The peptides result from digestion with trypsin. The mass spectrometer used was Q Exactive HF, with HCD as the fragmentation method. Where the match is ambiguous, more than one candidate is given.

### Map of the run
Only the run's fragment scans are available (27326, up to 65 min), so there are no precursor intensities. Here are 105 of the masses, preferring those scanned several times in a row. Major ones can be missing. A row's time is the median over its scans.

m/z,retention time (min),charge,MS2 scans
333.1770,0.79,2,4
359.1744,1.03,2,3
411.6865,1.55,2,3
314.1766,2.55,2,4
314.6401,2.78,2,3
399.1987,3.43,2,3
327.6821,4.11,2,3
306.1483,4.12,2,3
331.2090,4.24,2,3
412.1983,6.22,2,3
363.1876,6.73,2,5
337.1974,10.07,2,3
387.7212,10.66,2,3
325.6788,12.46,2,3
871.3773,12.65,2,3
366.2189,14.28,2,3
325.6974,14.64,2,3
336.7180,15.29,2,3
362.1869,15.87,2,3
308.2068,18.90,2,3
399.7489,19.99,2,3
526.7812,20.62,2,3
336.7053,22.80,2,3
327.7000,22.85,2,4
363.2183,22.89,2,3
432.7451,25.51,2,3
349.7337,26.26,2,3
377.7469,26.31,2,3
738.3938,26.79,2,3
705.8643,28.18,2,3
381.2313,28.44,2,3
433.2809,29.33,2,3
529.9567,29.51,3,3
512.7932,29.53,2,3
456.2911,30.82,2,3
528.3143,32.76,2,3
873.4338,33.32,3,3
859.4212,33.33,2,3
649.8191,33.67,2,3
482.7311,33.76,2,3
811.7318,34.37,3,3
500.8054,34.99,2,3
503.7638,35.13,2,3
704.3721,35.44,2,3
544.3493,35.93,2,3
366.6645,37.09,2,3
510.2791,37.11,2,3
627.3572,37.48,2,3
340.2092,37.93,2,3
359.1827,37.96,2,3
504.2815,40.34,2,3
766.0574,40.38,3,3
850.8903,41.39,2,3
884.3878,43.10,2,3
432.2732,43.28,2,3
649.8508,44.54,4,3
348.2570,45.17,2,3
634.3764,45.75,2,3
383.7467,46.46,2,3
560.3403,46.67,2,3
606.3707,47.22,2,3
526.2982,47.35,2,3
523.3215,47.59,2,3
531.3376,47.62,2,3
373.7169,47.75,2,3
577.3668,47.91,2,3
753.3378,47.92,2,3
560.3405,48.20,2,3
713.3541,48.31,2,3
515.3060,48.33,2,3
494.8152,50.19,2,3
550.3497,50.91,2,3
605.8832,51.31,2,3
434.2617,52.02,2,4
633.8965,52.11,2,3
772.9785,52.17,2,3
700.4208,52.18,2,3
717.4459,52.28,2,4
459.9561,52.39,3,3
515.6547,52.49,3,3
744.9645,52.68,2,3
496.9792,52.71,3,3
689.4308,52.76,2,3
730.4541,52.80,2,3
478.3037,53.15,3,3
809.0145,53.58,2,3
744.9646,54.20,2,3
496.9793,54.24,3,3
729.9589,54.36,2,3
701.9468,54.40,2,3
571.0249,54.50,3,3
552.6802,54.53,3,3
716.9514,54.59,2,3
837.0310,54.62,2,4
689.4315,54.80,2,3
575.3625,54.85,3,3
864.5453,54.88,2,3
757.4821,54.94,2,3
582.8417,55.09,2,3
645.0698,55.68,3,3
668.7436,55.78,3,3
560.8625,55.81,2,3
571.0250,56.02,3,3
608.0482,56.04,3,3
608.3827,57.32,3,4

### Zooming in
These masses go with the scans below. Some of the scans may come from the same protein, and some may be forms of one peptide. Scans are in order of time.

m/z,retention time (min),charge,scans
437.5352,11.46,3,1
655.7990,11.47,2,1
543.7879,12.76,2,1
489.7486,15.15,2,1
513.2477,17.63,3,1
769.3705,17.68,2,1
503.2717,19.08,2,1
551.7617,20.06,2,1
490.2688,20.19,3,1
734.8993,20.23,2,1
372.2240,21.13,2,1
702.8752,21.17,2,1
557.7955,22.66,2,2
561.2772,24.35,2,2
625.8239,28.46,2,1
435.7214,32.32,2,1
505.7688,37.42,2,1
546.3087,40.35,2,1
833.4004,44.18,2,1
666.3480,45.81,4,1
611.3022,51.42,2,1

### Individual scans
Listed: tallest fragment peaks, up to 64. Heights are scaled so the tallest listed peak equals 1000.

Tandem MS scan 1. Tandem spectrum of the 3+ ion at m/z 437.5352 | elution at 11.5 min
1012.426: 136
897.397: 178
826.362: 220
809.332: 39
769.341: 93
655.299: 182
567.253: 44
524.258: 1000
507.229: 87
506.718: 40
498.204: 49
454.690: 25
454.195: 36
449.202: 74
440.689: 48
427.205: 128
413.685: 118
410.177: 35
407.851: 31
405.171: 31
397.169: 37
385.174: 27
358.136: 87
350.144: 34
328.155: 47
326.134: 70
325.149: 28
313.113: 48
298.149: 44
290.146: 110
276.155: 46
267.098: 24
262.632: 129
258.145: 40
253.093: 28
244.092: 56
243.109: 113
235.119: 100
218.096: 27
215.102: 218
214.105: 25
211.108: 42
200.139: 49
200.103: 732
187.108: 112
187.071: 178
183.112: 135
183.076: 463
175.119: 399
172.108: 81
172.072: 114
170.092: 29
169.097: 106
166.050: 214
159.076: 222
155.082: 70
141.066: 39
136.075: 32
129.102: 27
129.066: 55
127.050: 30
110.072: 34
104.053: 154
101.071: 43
Proposed peptide: AQVDAGNMPHDR
Match probability: 99%
Marked peaks: immonium Q (101.07), immonium M (104.05), immonium H (110.07), internal AG (129.07), internal DA-CO (159.08), internal GN (172.07), a2 (172.11), y1 (175.12), b2-NH3 (183.08), internal DA (187.07), internal VD-CO (187.11), b2 (200.10), y3^2 (214.11), internal VD (215.10), internal PH (235.12), internal AGN (243.11), internal DAG (244.09), internal HD (253.09), y4^2 (262.63), y2 (290.15), y5^2 (328.16), internal PHD (350.14), internal DAGN (358.14), y6^2 (385.17), b4-NH3 (397.17), y7-NH3^2 (405.17), y3-NH3 (410.18), y7^2 (413.69), y3 (427.21), y8-NH3^2 (440.69), y8^2 (449.20), y9-NH3^2 (498.20), y9^2 (506.72), y4-NH3 (507.23), y4 (524.26), y5 (655.30), y6 (769.34), y7-NH3 (809.33), y7 (826.36), y8 (897.40), y9 (1012.43)

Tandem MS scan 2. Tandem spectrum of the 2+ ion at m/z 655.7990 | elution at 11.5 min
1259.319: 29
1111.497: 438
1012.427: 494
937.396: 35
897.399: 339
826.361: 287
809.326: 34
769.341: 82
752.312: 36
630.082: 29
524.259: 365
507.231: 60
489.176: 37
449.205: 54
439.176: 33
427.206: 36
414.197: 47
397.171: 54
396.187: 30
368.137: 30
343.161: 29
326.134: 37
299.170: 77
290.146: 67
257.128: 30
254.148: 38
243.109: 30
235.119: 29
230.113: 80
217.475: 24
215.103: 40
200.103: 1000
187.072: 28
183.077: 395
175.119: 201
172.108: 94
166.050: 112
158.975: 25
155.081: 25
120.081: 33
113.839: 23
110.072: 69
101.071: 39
The same neutral mass as scan 1, at another charge and at about the same time. Recurring here: scan 1's y2, y3, y4, y6, y7, y8, y8^2 and y9.
Proposed peptide: AQVDAGNMPHDR
Match probability: 99%
Marked peaks: immonium Q (101.07), immonium H (110.07), a2 (172.11), y1 (175.12), b2-NH3 (183.08), internal DA (187.07), b2 (200.10), internal VD (215.10), internal PH (235.12), internal AGN (243.11), y2 (290.15), b3 (299.17), internal QVD (343.16), b4-H2O (396.19), b4-NH3 (397.17), b4 (414.20), y3 (427.21), y8^2 (449.21), y4-NH3 (507.23), y4 (524.26), y6-NH3 (752.31), y6 (769.34), y7 (826.36), y8 (897.40), y9 (1012.43), y10 (1111.50)

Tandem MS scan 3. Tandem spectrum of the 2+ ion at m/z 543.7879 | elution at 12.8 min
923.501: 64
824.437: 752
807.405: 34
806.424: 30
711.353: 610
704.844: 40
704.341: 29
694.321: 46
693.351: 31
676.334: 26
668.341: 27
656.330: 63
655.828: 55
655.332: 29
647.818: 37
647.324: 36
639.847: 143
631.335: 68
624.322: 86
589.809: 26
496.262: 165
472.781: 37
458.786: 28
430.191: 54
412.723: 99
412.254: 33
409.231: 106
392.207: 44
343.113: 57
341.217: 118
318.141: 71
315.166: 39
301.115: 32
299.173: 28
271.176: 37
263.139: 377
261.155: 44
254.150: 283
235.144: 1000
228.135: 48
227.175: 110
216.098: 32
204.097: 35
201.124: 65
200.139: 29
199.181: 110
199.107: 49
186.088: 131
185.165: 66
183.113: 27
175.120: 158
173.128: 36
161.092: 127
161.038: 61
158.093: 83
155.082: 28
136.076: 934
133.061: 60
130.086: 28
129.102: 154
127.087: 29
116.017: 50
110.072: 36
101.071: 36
Proposed peptide: YVISQSPHR
Match probability: 99%
Marked peaks: immonium Q (101.07), immonium H (110.07), immonium Y (136.08), y1-NH3 (158.09), internal IS-CO (173.13), y1 (175.12), internal IS-H2O (183.11), internal IS (201.12), internal SQ (216.10), a2 (235.14), b2 (263.14), y3-NH3 (392.21), y3 (409.23), y7^2 (412.72), y4 (496.26), y5 (624.32), y6-NH3 (694.32), y6 (711.35), y7-H2O (806.42), y7-NH3 (807.41), y7 (824.44), y8 (923.50)

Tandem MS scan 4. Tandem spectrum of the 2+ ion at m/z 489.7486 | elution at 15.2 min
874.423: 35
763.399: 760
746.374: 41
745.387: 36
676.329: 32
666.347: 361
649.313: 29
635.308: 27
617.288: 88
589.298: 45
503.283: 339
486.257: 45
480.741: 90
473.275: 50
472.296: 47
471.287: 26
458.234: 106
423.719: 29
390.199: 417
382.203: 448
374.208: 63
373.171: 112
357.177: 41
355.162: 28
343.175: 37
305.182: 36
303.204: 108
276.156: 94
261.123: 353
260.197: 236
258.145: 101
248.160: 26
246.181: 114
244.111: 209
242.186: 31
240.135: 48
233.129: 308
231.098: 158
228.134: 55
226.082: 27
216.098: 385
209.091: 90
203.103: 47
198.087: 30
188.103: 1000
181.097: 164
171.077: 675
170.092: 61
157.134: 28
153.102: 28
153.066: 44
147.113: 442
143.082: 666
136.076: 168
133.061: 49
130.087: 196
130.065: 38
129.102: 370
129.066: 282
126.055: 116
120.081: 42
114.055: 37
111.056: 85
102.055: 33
Proposed peptide: NTPYINEK
Match probability: 99%
Marked peaks: immonium E (102.06), y1-H2O (129.10), y1-NH3 (130.09), immonium Y (136.08), y1 (147.11), a2 (188.10), b2-H2O (198.09), b2 (216.10), internal IN (228.13), internal PY-CO (233.13), y2-H2O (258.15), internal PY (261.12), y2 (276.16), internal INE (357.18), y3-NH3 (373.17), internal PYI (374.21), y6^2 (382.20), y3 (390.20), y7-H2O^2 (423.72), prec-H2O^2 (480.74), y4-NH3 (486.26), y4 (503.28), b5 (589.30), y5 (666.35), y6-H2O (745.39), y6-NH3 (746.37), y6 (763.40)

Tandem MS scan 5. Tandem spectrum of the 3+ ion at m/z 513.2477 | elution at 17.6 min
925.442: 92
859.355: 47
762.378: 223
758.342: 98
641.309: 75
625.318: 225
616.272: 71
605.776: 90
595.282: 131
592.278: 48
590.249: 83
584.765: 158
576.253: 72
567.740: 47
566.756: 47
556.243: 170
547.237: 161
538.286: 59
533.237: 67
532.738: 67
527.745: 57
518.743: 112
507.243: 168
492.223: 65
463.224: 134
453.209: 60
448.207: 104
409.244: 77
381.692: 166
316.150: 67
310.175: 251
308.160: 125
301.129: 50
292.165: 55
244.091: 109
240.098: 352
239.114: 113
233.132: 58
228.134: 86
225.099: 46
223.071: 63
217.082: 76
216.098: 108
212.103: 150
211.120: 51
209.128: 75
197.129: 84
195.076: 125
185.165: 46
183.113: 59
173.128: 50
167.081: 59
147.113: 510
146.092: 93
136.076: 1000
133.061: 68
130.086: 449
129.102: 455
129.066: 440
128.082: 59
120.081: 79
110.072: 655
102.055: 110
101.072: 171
Proposed peptide: QQLNEYHSEVYK
Match probability: 99%
Marked peaks: a1 (101.07), immonium E (102.06), immonium H (110.07), y1-H2O (129.10), y1-NH3 (130.09), immonium Y (136.08), y1 (147.11), internal NE-CO (216.10), internal SE (217.08), internal HS (225.10), internal LN (228.13), b2-H2O (239.11), b2-NH3 (240.10), internal NE (244.09), y2-H2O (292.17), internal YH (301.13), y2 (310.18), internal SEV (316.15), y6^2 (381.69), y3 (409.24), b7-H2O^2 (448.21), internal HSEV (453.21), y7^2 (463.22), prec-H2O^3 (507.24), y8-H2O^2 (518.74), y8^2 (527.75), y4 (538.29), b9-H2O^2 (556.24), y9-NH3^2 (576.25), y9^2 (584.77), b5-H2O (595.28), b10-H2O^2 (605.78), y5 (625.32), y10^2 (641.31), b6-H2O (758.34), y6 (762.38), y7 (925.44)

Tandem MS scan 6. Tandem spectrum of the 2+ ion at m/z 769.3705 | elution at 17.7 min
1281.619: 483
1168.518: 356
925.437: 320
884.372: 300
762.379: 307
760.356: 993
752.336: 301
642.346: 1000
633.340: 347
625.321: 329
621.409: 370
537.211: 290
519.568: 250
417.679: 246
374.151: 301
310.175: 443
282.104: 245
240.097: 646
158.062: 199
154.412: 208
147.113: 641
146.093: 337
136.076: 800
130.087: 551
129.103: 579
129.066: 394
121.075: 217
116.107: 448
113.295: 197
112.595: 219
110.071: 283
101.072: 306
The same neutral mass as scan 5, at another charge and at about the same time. Recurring here: that scan's y1, y2, y5, y6 and y7.
Proposed peptide: QQLNEYHSEVYK
Match probability: 99%
Marked peaks: a1 (101.07), immonium H (110.07), y1-H2O (129.10), y1-NH3 (130.09), immonium Y (136.08), y1 (147.11), b2-NH3 (240.10), y2 (310.18), y5 (625.32), prec-H2O^2 (760.36), y6 (762.38), y7 (925.44), y9 (1168.52), y10 (1281.62)

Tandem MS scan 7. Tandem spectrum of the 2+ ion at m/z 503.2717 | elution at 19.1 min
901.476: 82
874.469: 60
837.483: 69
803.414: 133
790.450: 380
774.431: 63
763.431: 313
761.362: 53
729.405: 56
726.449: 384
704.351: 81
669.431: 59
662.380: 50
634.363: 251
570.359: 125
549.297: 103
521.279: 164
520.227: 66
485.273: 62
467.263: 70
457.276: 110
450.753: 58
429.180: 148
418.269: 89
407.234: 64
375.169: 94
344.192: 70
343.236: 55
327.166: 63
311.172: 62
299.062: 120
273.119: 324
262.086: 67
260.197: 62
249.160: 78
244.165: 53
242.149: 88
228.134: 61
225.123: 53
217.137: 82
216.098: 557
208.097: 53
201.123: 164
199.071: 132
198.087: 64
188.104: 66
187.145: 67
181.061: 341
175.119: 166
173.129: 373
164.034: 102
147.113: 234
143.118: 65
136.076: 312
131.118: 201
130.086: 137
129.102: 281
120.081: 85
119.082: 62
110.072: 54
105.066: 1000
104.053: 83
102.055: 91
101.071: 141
Proposed peptide: SQGVINM[+15.9949]IK
Match probability: 99%
Marked peaks: immonium Q (101.07), immonium M (104.05), y1-H2O (129.10), y1-NH3 (130.09), y1 (147.11), a2 (188.10), b2-H2O (198.09), b2-NH3 (199.07), b2 (216.10), y2 (260.20), b3 (273.12), y3-CH4SO (343.24), internal INM[+15.9949] (375.17), y3 (407.23), a5 (457.28), b5-H2O (467.26), b5 (485.27), y4 (521.28), y5-CH4SO (570.36), y5 (634.36), y6-CH4SO (669.43), y7-CH4SO (726.45), y7 (790.45), y8-NH3 (901.48)

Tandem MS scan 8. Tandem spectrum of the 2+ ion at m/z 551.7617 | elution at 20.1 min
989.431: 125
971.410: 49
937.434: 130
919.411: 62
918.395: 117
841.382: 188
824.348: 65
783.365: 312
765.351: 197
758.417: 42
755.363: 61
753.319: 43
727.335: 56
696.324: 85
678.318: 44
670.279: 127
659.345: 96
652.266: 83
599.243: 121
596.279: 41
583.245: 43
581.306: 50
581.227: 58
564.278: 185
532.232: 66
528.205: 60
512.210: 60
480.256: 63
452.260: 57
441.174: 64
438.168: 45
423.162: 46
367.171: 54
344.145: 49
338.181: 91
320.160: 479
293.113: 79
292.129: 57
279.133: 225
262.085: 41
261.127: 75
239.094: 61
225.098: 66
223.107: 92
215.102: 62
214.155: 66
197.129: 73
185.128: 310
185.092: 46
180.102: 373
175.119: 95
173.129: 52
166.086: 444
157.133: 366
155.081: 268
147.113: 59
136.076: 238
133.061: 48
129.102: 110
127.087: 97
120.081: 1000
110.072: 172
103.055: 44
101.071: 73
Proposed peptide: IAASHTDSPGF
Match probability: 99%
Marked peaks: immonium H (110.07), immonium F (120.08), internal PG-CO (127.09), internal PG (155.08), a2 (157.13), y1 (166.09), internal SP (185.09), b2 (185.13), y2 (223.11), internal SH (225.10), y3 (320.16), internal AASH (367.17), internal SHTD (441.17), a5 (452.26), b5 (480.26), b6 (581.31), b7-H2O (678.32), b7 (696.32), a8 (755.36), b8-H2O (765.35), b8 (783.37), y9 (918.40), b10 (937.43), y10 (989.43)

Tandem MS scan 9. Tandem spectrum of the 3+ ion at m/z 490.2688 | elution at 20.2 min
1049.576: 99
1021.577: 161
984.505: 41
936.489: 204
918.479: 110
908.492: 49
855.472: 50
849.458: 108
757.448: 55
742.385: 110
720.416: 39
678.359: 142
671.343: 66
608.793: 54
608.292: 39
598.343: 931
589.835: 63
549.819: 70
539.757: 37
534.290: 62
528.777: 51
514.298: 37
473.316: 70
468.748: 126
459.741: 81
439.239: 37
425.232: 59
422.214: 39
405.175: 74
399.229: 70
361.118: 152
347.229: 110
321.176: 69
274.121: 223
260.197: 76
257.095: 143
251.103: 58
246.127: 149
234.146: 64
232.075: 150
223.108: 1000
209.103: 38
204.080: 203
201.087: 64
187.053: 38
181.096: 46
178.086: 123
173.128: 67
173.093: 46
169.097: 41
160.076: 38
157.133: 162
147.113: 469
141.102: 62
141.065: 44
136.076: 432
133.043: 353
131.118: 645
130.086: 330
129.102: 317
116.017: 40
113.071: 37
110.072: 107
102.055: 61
Proposed peptide: IC[+57.0215]PANRPLAESIK
Match probability: 99%
Marked peaks: immonium E (102.06), y1-H2O (129.10), y1-NH3 (130.09), immonium C(cam) (133.04), y1 (147.11), a2 (246.13), y2 (260.20), b2 (274.12), y3 (347.23), y11^3 (399.23), internal PANR (439.24), y9^2 (514.30), y10^2 (549.82), y11-NH3^2 (589.84), y11^2 (598.34), y12^2 (678.36), y7 (757.45)

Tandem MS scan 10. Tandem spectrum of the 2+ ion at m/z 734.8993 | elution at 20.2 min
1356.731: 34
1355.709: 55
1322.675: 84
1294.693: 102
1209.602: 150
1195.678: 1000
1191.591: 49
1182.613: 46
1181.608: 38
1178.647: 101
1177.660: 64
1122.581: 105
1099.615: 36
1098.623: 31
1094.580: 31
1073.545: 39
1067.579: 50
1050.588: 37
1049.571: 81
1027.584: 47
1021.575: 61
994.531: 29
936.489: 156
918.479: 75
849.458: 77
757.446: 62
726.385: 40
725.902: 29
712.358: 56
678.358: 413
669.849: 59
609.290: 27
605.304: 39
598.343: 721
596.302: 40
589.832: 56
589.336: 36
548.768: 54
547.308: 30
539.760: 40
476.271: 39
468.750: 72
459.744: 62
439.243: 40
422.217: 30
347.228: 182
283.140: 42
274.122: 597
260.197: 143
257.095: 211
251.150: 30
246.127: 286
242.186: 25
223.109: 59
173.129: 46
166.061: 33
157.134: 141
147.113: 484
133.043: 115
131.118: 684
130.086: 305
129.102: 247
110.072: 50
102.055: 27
Same neutral mass as scan 9, in a different charge state and at about the same time. Recurring here: scan 9's b2, y1, y2, y3, y7, y11^2 and y12^2.
Proposed peptide: IC[+57.0215]PANRPLAESIK
Match probability: 99%
Marked peaks: immonium E (102.06), y1-H2O (129.10), y1-NH3 (130.09), immonium C(cam) (133.04), y1 (147.11), y2-H2O (242.19), a2 (246.13), y2 (260.20), b2 (274.12), internal PAN (283.14), y3 (347.23), internal PANR (439.24), y4 (476.27), y5 (547.31), y11-H2O^2 (589.34), y11-NH3^2 (589.83), b11-H2O^2 (596.30), y11^2 (598.34), b11^2 (605.30), y12-NH3^2 (669.85), y12^2 (678.36), b6 (712.36), prec-H2O^2 (725.90), prec-NH3^2 (726.39), y7 (757.45), y9 (1027.58), a10 (1094.58), y10 (1098.62), b10 (1122.58), y11-H2O (1177.66), y11-NH3 (1178.65), a11 (1181.61), a11 iso1 (1182.61), b11-H2O (1191.59), y11 (1195.68), b11 (1209.60), a12 (1294.69), b12 (1322.68), y12 (1355.71)

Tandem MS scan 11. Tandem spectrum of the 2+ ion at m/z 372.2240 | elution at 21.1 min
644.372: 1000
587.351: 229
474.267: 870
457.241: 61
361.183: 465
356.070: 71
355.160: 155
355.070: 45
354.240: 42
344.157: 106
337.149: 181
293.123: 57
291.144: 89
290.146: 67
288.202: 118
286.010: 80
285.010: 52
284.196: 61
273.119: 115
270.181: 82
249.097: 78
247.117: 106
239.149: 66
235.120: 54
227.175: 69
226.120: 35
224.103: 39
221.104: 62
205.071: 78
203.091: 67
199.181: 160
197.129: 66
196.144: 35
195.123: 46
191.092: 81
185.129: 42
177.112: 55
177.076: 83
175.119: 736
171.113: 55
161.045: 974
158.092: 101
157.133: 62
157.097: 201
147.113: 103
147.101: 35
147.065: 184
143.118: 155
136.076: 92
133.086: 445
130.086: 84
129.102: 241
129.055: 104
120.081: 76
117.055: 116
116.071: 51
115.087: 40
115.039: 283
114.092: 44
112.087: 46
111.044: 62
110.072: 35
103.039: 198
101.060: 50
Proposed peptide: VGILADR
Match probability: 99%
Marked peaks: immonium R-NH3 (112.09), a2 (129.10), internal GI-CO (143.12), b2 (157.10), internal LA-CO (157.13), y1-NH3 (158.09), internal GI (171.11), y1 (175.12), internal LA (185.13), internal IL-CO (199.18), internal IL (227.18), b3 (270.18), y2-NH3 (273.12), internal GIL (284.20), y2 (290.15), y3-NH3 (344.16), y3 (361.18), y4-NH3 (457.24), y4 (474.27), y5 (587.35), y6 (644.37)

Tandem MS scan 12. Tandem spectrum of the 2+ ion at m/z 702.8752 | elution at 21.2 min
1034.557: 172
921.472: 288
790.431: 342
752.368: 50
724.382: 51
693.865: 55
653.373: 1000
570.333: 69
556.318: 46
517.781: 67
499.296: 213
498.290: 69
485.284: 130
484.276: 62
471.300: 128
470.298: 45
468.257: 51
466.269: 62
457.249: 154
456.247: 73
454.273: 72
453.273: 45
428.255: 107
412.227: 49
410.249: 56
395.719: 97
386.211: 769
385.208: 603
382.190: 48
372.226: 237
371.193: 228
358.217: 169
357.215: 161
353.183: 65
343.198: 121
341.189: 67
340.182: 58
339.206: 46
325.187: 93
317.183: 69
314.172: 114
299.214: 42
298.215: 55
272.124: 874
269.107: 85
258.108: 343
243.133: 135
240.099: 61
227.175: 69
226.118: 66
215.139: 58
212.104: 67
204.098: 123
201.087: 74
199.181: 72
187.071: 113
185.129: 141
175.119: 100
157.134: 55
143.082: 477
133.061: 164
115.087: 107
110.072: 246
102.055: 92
Proposed peptide: EGAIIMHPAPVNR
Match probability: 99%
Marked peaks: a1 (102.06), immonium H (110.07), y1 (175.12), b2 (187.07), b3-H2O (240.10), b3 (258.11), internal AII (298.22), a4 (343.20), b4-H2O (353.18), internal IIM (358.22), b4 (371.19), internal IMH (382.19), y7^2 (395.72), b5-H2O (466.27), y4-NH3 (468.26), b5 (484.28), y4 (485.28), y9^2 (517.78), y5 (556.32), y6 (653.37), prec-H2O^2 (693.87), a7 (724.38), b7 (752.37), y7 (790.43), y8 (921.47), y9 (1034.56)

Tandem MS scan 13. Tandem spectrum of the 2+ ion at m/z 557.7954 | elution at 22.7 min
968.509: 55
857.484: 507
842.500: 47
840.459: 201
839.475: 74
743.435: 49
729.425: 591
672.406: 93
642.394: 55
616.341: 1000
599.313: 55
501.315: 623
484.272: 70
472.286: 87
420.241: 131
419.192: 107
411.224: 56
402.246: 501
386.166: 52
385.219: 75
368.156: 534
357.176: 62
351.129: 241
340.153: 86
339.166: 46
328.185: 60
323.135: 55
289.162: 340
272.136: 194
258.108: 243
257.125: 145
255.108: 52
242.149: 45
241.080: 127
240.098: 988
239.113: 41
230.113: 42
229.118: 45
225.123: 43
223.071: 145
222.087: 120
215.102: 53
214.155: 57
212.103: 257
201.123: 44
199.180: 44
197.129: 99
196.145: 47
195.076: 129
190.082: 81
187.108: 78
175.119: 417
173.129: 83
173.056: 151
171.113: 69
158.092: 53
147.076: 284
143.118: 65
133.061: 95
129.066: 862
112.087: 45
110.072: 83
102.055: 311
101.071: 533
Proposed peptide: EQQLDVINR
Match probability: 99%
Marked peaks: immonium Q (101.07), a1 (102.06), immonium R-NH3 (112.09), y1-NH3 (158.09), y1 (175.12), internal DV-CO (187.11), internal LD-CO (201.12), internal QL-CO (214.16), internal DV (215.10), internal LD (229.12), a2 (230.11), b2-H2O (240.10), b2-NH3 (241.08), internal QL (242.15), internal QQ (257.13), b2 (258.11), y2-NH3 (272.14), y2 (289.16), internal LDV (328.19), internal QLD (357.18), b3-H2O (368.16), y3-NH3 (385.22), b3 (386.17), y3 (402.25), y7-H2O^2 (420.24), y8-H2O^2 (484.27), y4 (501.32), y5-NH3 (599.31), y5 (616.34), y6 (729.43), y7-H2O (839.48), y7-NH3 (840.46), y7 (857.48), y8-NH3 (968.51)

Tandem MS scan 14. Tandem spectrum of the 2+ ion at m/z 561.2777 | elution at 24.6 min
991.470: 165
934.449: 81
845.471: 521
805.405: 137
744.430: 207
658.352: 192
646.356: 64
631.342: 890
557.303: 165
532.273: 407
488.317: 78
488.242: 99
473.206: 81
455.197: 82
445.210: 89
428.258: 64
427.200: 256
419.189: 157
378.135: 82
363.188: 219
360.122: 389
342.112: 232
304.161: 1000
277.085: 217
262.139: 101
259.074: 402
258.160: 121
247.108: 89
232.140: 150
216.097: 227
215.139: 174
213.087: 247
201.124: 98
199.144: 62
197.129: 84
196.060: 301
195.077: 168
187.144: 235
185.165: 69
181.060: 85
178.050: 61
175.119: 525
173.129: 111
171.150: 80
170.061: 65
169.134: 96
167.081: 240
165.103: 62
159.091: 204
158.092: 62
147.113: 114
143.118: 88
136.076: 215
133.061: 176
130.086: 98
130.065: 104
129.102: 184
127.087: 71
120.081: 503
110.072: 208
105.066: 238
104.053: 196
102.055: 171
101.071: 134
Proposed peptide: EM[+15.9949]TIVLDER
Match probability: 99%
Marked peaks: a1 (102.06), immonium M (104.05), y1-NH3 (158.09), y1 (175.12), internal TI-CO (187.14), internal TI-H2O (197.13), b2-CH4SO (213.09), internal TI (215.14), b2-H2O (259.07), b2 (277.09), y2 (304.16), b3-H2O (360.12), b3 (378.14), y3 (419.19), b4-H2O (473.21), y8-NH3^2 (488.24), y4 (532.27), y5 (631.34), y6 (744.43), y7 (845.47)
Probable co-eluting peptide: MGESDDSILR, 2+, precursor 561.76. Ions: y4 (488.32), y7 (805.41), y8 (934.45), y9 (991.47)

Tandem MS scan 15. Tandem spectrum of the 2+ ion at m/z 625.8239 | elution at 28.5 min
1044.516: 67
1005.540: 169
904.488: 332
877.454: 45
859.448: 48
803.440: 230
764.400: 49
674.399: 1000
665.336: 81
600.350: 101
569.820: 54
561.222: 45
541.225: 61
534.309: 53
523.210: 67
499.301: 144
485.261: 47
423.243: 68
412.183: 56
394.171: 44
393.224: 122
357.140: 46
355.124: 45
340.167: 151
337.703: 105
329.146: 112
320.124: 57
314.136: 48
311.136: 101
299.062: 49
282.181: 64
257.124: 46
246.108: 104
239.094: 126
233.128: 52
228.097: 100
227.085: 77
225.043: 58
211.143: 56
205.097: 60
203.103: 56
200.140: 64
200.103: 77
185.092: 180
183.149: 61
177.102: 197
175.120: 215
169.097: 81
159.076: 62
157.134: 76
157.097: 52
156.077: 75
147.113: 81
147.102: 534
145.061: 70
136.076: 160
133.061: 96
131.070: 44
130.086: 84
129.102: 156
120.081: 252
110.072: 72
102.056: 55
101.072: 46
Proposed peptide: SGTTTEPAIAFR
Match probability: 99%
Marked peaks: immonium E (102.06), immonium F (120.08), b2 (145.06), y1 (175.12), b3-H2O (228.10), b3 (246.11), internal PAI (282.18), b4-H2O (329.15), y6^2 (337.70), y3 (393.22), y6 (674.40), y7 (803.44), y8 (904.49), y9 (1005.54)

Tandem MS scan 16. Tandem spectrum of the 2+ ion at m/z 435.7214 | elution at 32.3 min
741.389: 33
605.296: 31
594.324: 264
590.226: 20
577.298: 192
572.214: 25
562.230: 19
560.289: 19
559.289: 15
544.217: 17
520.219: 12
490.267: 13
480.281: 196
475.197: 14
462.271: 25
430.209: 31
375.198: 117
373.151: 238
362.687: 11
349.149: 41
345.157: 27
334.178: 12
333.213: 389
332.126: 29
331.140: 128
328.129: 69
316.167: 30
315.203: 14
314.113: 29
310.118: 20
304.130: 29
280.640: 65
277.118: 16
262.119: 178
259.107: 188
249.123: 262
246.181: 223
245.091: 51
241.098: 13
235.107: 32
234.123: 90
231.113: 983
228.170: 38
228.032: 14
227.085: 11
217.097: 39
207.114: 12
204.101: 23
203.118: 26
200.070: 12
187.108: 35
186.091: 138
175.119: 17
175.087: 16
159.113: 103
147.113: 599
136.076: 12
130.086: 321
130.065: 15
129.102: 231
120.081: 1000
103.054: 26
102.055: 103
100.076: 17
Proposed peptide: EFNFSVK
Match probability: 99%
Marked peaks: a1 (102.06), immonium F (120.08), y1-H2O (129.10), y1-NH3 (130.09), y1 (147.11), internal SV-CO (159.11), internal SV (187.11), internal FS-CO (207.11), internal FS-H2O (217.10), y2-H2O (228.17), internal FN-CO (234.12), internal FS (235.11), y2 (246.18), a2 (249.12), b2-H2O (259.11), internal FN (262.12), b2 (277.12), y3-H2O (315.20), internal FSV-H2O (316.17), internal NFS-H2O (331.14), y3 (333.21), internal FSV (334.18), internal NFS (349.15), y6-NH3^2 (362.69), b3-H2O (373.15), y4-H2O (462.27), y4 (480.28), b4-H2O (520.22), y5-NH3 (577.30), y5 (594.32), y6 (741.39)

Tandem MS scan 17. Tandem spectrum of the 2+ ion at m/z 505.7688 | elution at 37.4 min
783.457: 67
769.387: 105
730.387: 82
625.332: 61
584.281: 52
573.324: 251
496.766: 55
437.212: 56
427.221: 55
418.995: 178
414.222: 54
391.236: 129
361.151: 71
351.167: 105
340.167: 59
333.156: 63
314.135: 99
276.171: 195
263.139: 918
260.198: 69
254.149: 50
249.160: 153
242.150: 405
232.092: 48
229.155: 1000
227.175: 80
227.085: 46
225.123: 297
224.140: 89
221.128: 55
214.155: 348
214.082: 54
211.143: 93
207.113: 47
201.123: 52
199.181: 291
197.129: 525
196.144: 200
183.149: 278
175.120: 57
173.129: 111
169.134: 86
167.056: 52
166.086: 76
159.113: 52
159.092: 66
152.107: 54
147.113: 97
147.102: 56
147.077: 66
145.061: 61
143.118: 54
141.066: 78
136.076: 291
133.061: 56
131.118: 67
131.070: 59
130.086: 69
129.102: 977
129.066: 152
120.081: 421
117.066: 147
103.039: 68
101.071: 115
Proposed peptide: QLGSSFKPF
Match probability: 99%
Marked peaks: a1 (101.07), immonium F (120.08), y1 (166.09), internal GSS-H2O (214.08), a2 (214.16), b2-H2O (224.14), b2-NH3 (225.12), internal GSS (232.09), b2 (242.15), y2 (263.14), y3 (391.24), b8-H2O^2 (414.22), prec-H2O^2 (496.77), y5 (625.33), b7-H2O (730.39), y7 (769.39)

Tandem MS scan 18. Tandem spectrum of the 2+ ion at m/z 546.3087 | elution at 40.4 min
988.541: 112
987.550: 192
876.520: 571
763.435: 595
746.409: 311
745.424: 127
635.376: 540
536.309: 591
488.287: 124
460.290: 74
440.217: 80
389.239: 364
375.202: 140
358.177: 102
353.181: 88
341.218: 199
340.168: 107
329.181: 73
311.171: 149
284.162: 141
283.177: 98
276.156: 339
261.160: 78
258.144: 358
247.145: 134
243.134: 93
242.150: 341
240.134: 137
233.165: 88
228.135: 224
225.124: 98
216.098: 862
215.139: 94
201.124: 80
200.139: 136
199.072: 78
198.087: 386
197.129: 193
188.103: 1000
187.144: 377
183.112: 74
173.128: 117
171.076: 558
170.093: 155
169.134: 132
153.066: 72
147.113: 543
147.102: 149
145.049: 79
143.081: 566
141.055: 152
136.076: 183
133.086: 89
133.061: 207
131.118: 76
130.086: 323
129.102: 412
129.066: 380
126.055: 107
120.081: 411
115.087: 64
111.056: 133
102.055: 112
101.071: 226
Proposed peptide: NTLQVFLEK
Match probability: 99%
Marked peaks: immonium Q (101.07), immonium E (102.06), immonium F (120.08), y1-H2O (129.10), y1-NH3 (130.09), y1 (147.11), internal TL-CO (187.14), a2 (188.10), internal TL-H2O (197.13), b2-H2O (198.09), b2-NH3 (199.07), internal QV-CO (200.14), internal TL (215.14), b2 (216.10), internal LE-H2O (225.12), internal QV (228.14), internal FL-CO (233.17), internal LQ (242.15), internal LE (243.13), internal VF (247.15), y2-H2O (258.14), internal FL (261.16), y2 (276.16), b3-H2O (311.17), b3 (329.18), internal LQV (341.22), internal QVF (375.20), y3 (389.24), b4-NH3 (440.22), internal LQVF (488.29), y4 (536.31), y5 (635.38), y6-H2O (745.42), y6-NH3 (746.41), y6 (763.44), y7 (876.52)

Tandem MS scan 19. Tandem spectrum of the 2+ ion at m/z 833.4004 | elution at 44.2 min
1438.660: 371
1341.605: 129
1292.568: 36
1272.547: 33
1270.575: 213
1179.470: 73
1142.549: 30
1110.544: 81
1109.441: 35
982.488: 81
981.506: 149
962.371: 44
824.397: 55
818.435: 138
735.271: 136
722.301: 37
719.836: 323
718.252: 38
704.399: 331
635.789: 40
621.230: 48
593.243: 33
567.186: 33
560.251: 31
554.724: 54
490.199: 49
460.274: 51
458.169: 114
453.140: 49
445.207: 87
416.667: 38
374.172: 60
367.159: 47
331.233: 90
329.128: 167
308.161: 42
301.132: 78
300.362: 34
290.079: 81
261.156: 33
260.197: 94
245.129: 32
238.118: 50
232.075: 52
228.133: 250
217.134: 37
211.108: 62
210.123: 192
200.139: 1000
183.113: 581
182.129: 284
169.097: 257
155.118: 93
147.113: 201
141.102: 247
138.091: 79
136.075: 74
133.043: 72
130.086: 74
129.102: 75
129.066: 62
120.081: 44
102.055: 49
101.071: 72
Proposed peptide: QVPAC[+57.0215]EYNPFEAIK
Match probability: 99%
Marked peaks: a1 (101.07), immonium E (102.06), immonium F (120.08), y1-H2O (129.10), y1-NH3 (130.09), immonium C(cam) (133.04), immonium Y (136.08), internal PA-CO (141.10), y1 (147.11), internal PA (169.10), a2 (200.14), b2-H2O (210.12), b2-NH3 (211.11), internal PF-CO (217.13), b2 (228.13), internal AC[+57.0215] (232.08), internal PF (245.13), y2 (260.20), internal C[+57.0215]E (290.08), b3-NH3 (308.16), internal PAC[+57.0215] (329.13), y3 (331.23), internal PFE (374.17), internal PFEA (445.21), internal C[+57.0215]EY (453.14), internal PAC[+57.0215]E (458.17), y4 (460.27), internal C[+57.0215]EYN (567.19), internal PAC[+57.0215]EY (621.23), y10^2 (635.79), y6 (704.40), y12^2 (719.84), internal PAC[+57.0215]EYN (735.27), y7 (818.44), prec-H2O^2 (824.40), y8 (981.51), y9 (1110.54), y10 (1270.58), y11 (1341.61), y12 (1438.66)

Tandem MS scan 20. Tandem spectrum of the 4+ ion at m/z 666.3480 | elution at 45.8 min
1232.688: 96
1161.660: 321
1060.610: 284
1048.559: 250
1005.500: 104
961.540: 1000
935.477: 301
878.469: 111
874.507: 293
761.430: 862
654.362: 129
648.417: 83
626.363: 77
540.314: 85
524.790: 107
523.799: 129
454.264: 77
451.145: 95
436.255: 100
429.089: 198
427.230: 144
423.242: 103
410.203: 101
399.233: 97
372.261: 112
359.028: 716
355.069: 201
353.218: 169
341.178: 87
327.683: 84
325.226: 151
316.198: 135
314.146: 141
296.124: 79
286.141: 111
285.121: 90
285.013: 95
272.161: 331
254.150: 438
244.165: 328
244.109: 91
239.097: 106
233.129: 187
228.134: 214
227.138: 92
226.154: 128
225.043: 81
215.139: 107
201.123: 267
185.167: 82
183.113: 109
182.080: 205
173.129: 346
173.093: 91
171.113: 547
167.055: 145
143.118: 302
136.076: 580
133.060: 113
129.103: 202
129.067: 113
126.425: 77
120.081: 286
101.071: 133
Proposed peptide: IGGAQINPYGDLNSTIIGDDYIKPK
Match probability: 99%
Marked peaks: immonium Q (101.07), y1-H2O (129.10), immonium Y (136.08), a2 (143.12), b2 (171.11), y2-H2O (226.15), y2-NH3 (227.14), b3 (228.13), y2 (244.17), internal GDL (286.14), internal GGAQ (314.15), y5-NH3^2 (316.20), y3 (372.26), a5 (399.23), b5-NH3 (410.20), b5 (427.23), internal GDDY (451.15), y9^2 (524.79), b6 (540.31), a7 (626.36), y5 (648.42), b7 (654.36), y7 (878.47), y8 (935.48), y9 (1048.56), y10 (1161.66)

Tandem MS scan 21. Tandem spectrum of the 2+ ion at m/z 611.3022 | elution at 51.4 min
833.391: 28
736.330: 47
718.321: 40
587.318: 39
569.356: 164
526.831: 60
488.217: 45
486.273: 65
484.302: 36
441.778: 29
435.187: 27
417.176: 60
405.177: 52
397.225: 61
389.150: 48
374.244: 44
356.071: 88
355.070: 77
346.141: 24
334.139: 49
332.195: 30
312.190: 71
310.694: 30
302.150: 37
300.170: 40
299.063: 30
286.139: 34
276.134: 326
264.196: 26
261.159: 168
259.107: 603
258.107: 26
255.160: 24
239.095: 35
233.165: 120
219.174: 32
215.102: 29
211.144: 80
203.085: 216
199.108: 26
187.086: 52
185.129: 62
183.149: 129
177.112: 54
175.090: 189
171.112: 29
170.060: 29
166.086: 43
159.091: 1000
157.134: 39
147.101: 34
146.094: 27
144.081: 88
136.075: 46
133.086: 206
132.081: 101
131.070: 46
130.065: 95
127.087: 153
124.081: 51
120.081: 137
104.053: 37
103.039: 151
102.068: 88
Proposed peptide: AMVDAFTPIWA
Match probability: 99%
Marked peaks: immonium M (104.05), immonium F (120.08), immonium W (159.09), a2 (175.09), b2 (203.09), y2 (276.13), internal VDA (286.14), b3 (302.15), internal TPI (312.19), internal DAF (334.14), internal MVD (346.14), internal PIW (397.23), b4 (417.18), internal DAFT (435.19), y4 (486.27), b5 (488.22), y5 (587.32), b7-H2O (718.32), b7 (736.33), b8 (833.39)

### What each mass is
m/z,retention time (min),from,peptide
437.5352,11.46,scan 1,AQVDAGNMPHDR
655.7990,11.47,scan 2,AQVDAGNMPHDR
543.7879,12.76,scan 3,YVISQSPHR
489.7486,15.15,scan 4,NTPYINEK
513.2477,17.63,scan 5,QQLNEYHSEVYK
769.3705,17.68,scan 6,QQLNEYHSEVYK
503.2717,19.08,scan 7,SQGVINM[+15.9949]IK
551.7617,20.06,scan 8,IAASHTDSPGF
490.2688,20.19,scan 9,IC[+57.0215]PANRPLAESIK
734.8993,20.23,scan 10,IC[+57.0215]PANRPLAESIK
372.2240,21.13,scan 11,VGILADR
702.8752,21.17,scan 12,EGAIIMHPAPVNR
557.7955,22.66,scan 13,EQQLDVINR
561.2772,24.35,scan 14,EM[+15.9949]TIVLDER
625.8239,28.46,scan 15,SGTTTEPAIAFR
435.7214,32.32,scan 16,EFNFSVK
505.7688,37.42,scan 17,QLGSSFKPF
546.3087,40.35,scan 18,NTLQVFLEK
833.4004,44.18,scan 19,QVPAC[+57.0215]EYNPFEAIK
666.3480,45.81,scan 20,IGGAQINPYGDLNSTIIGDDYIKPK
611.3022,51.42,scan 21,AMVDAFTPIWA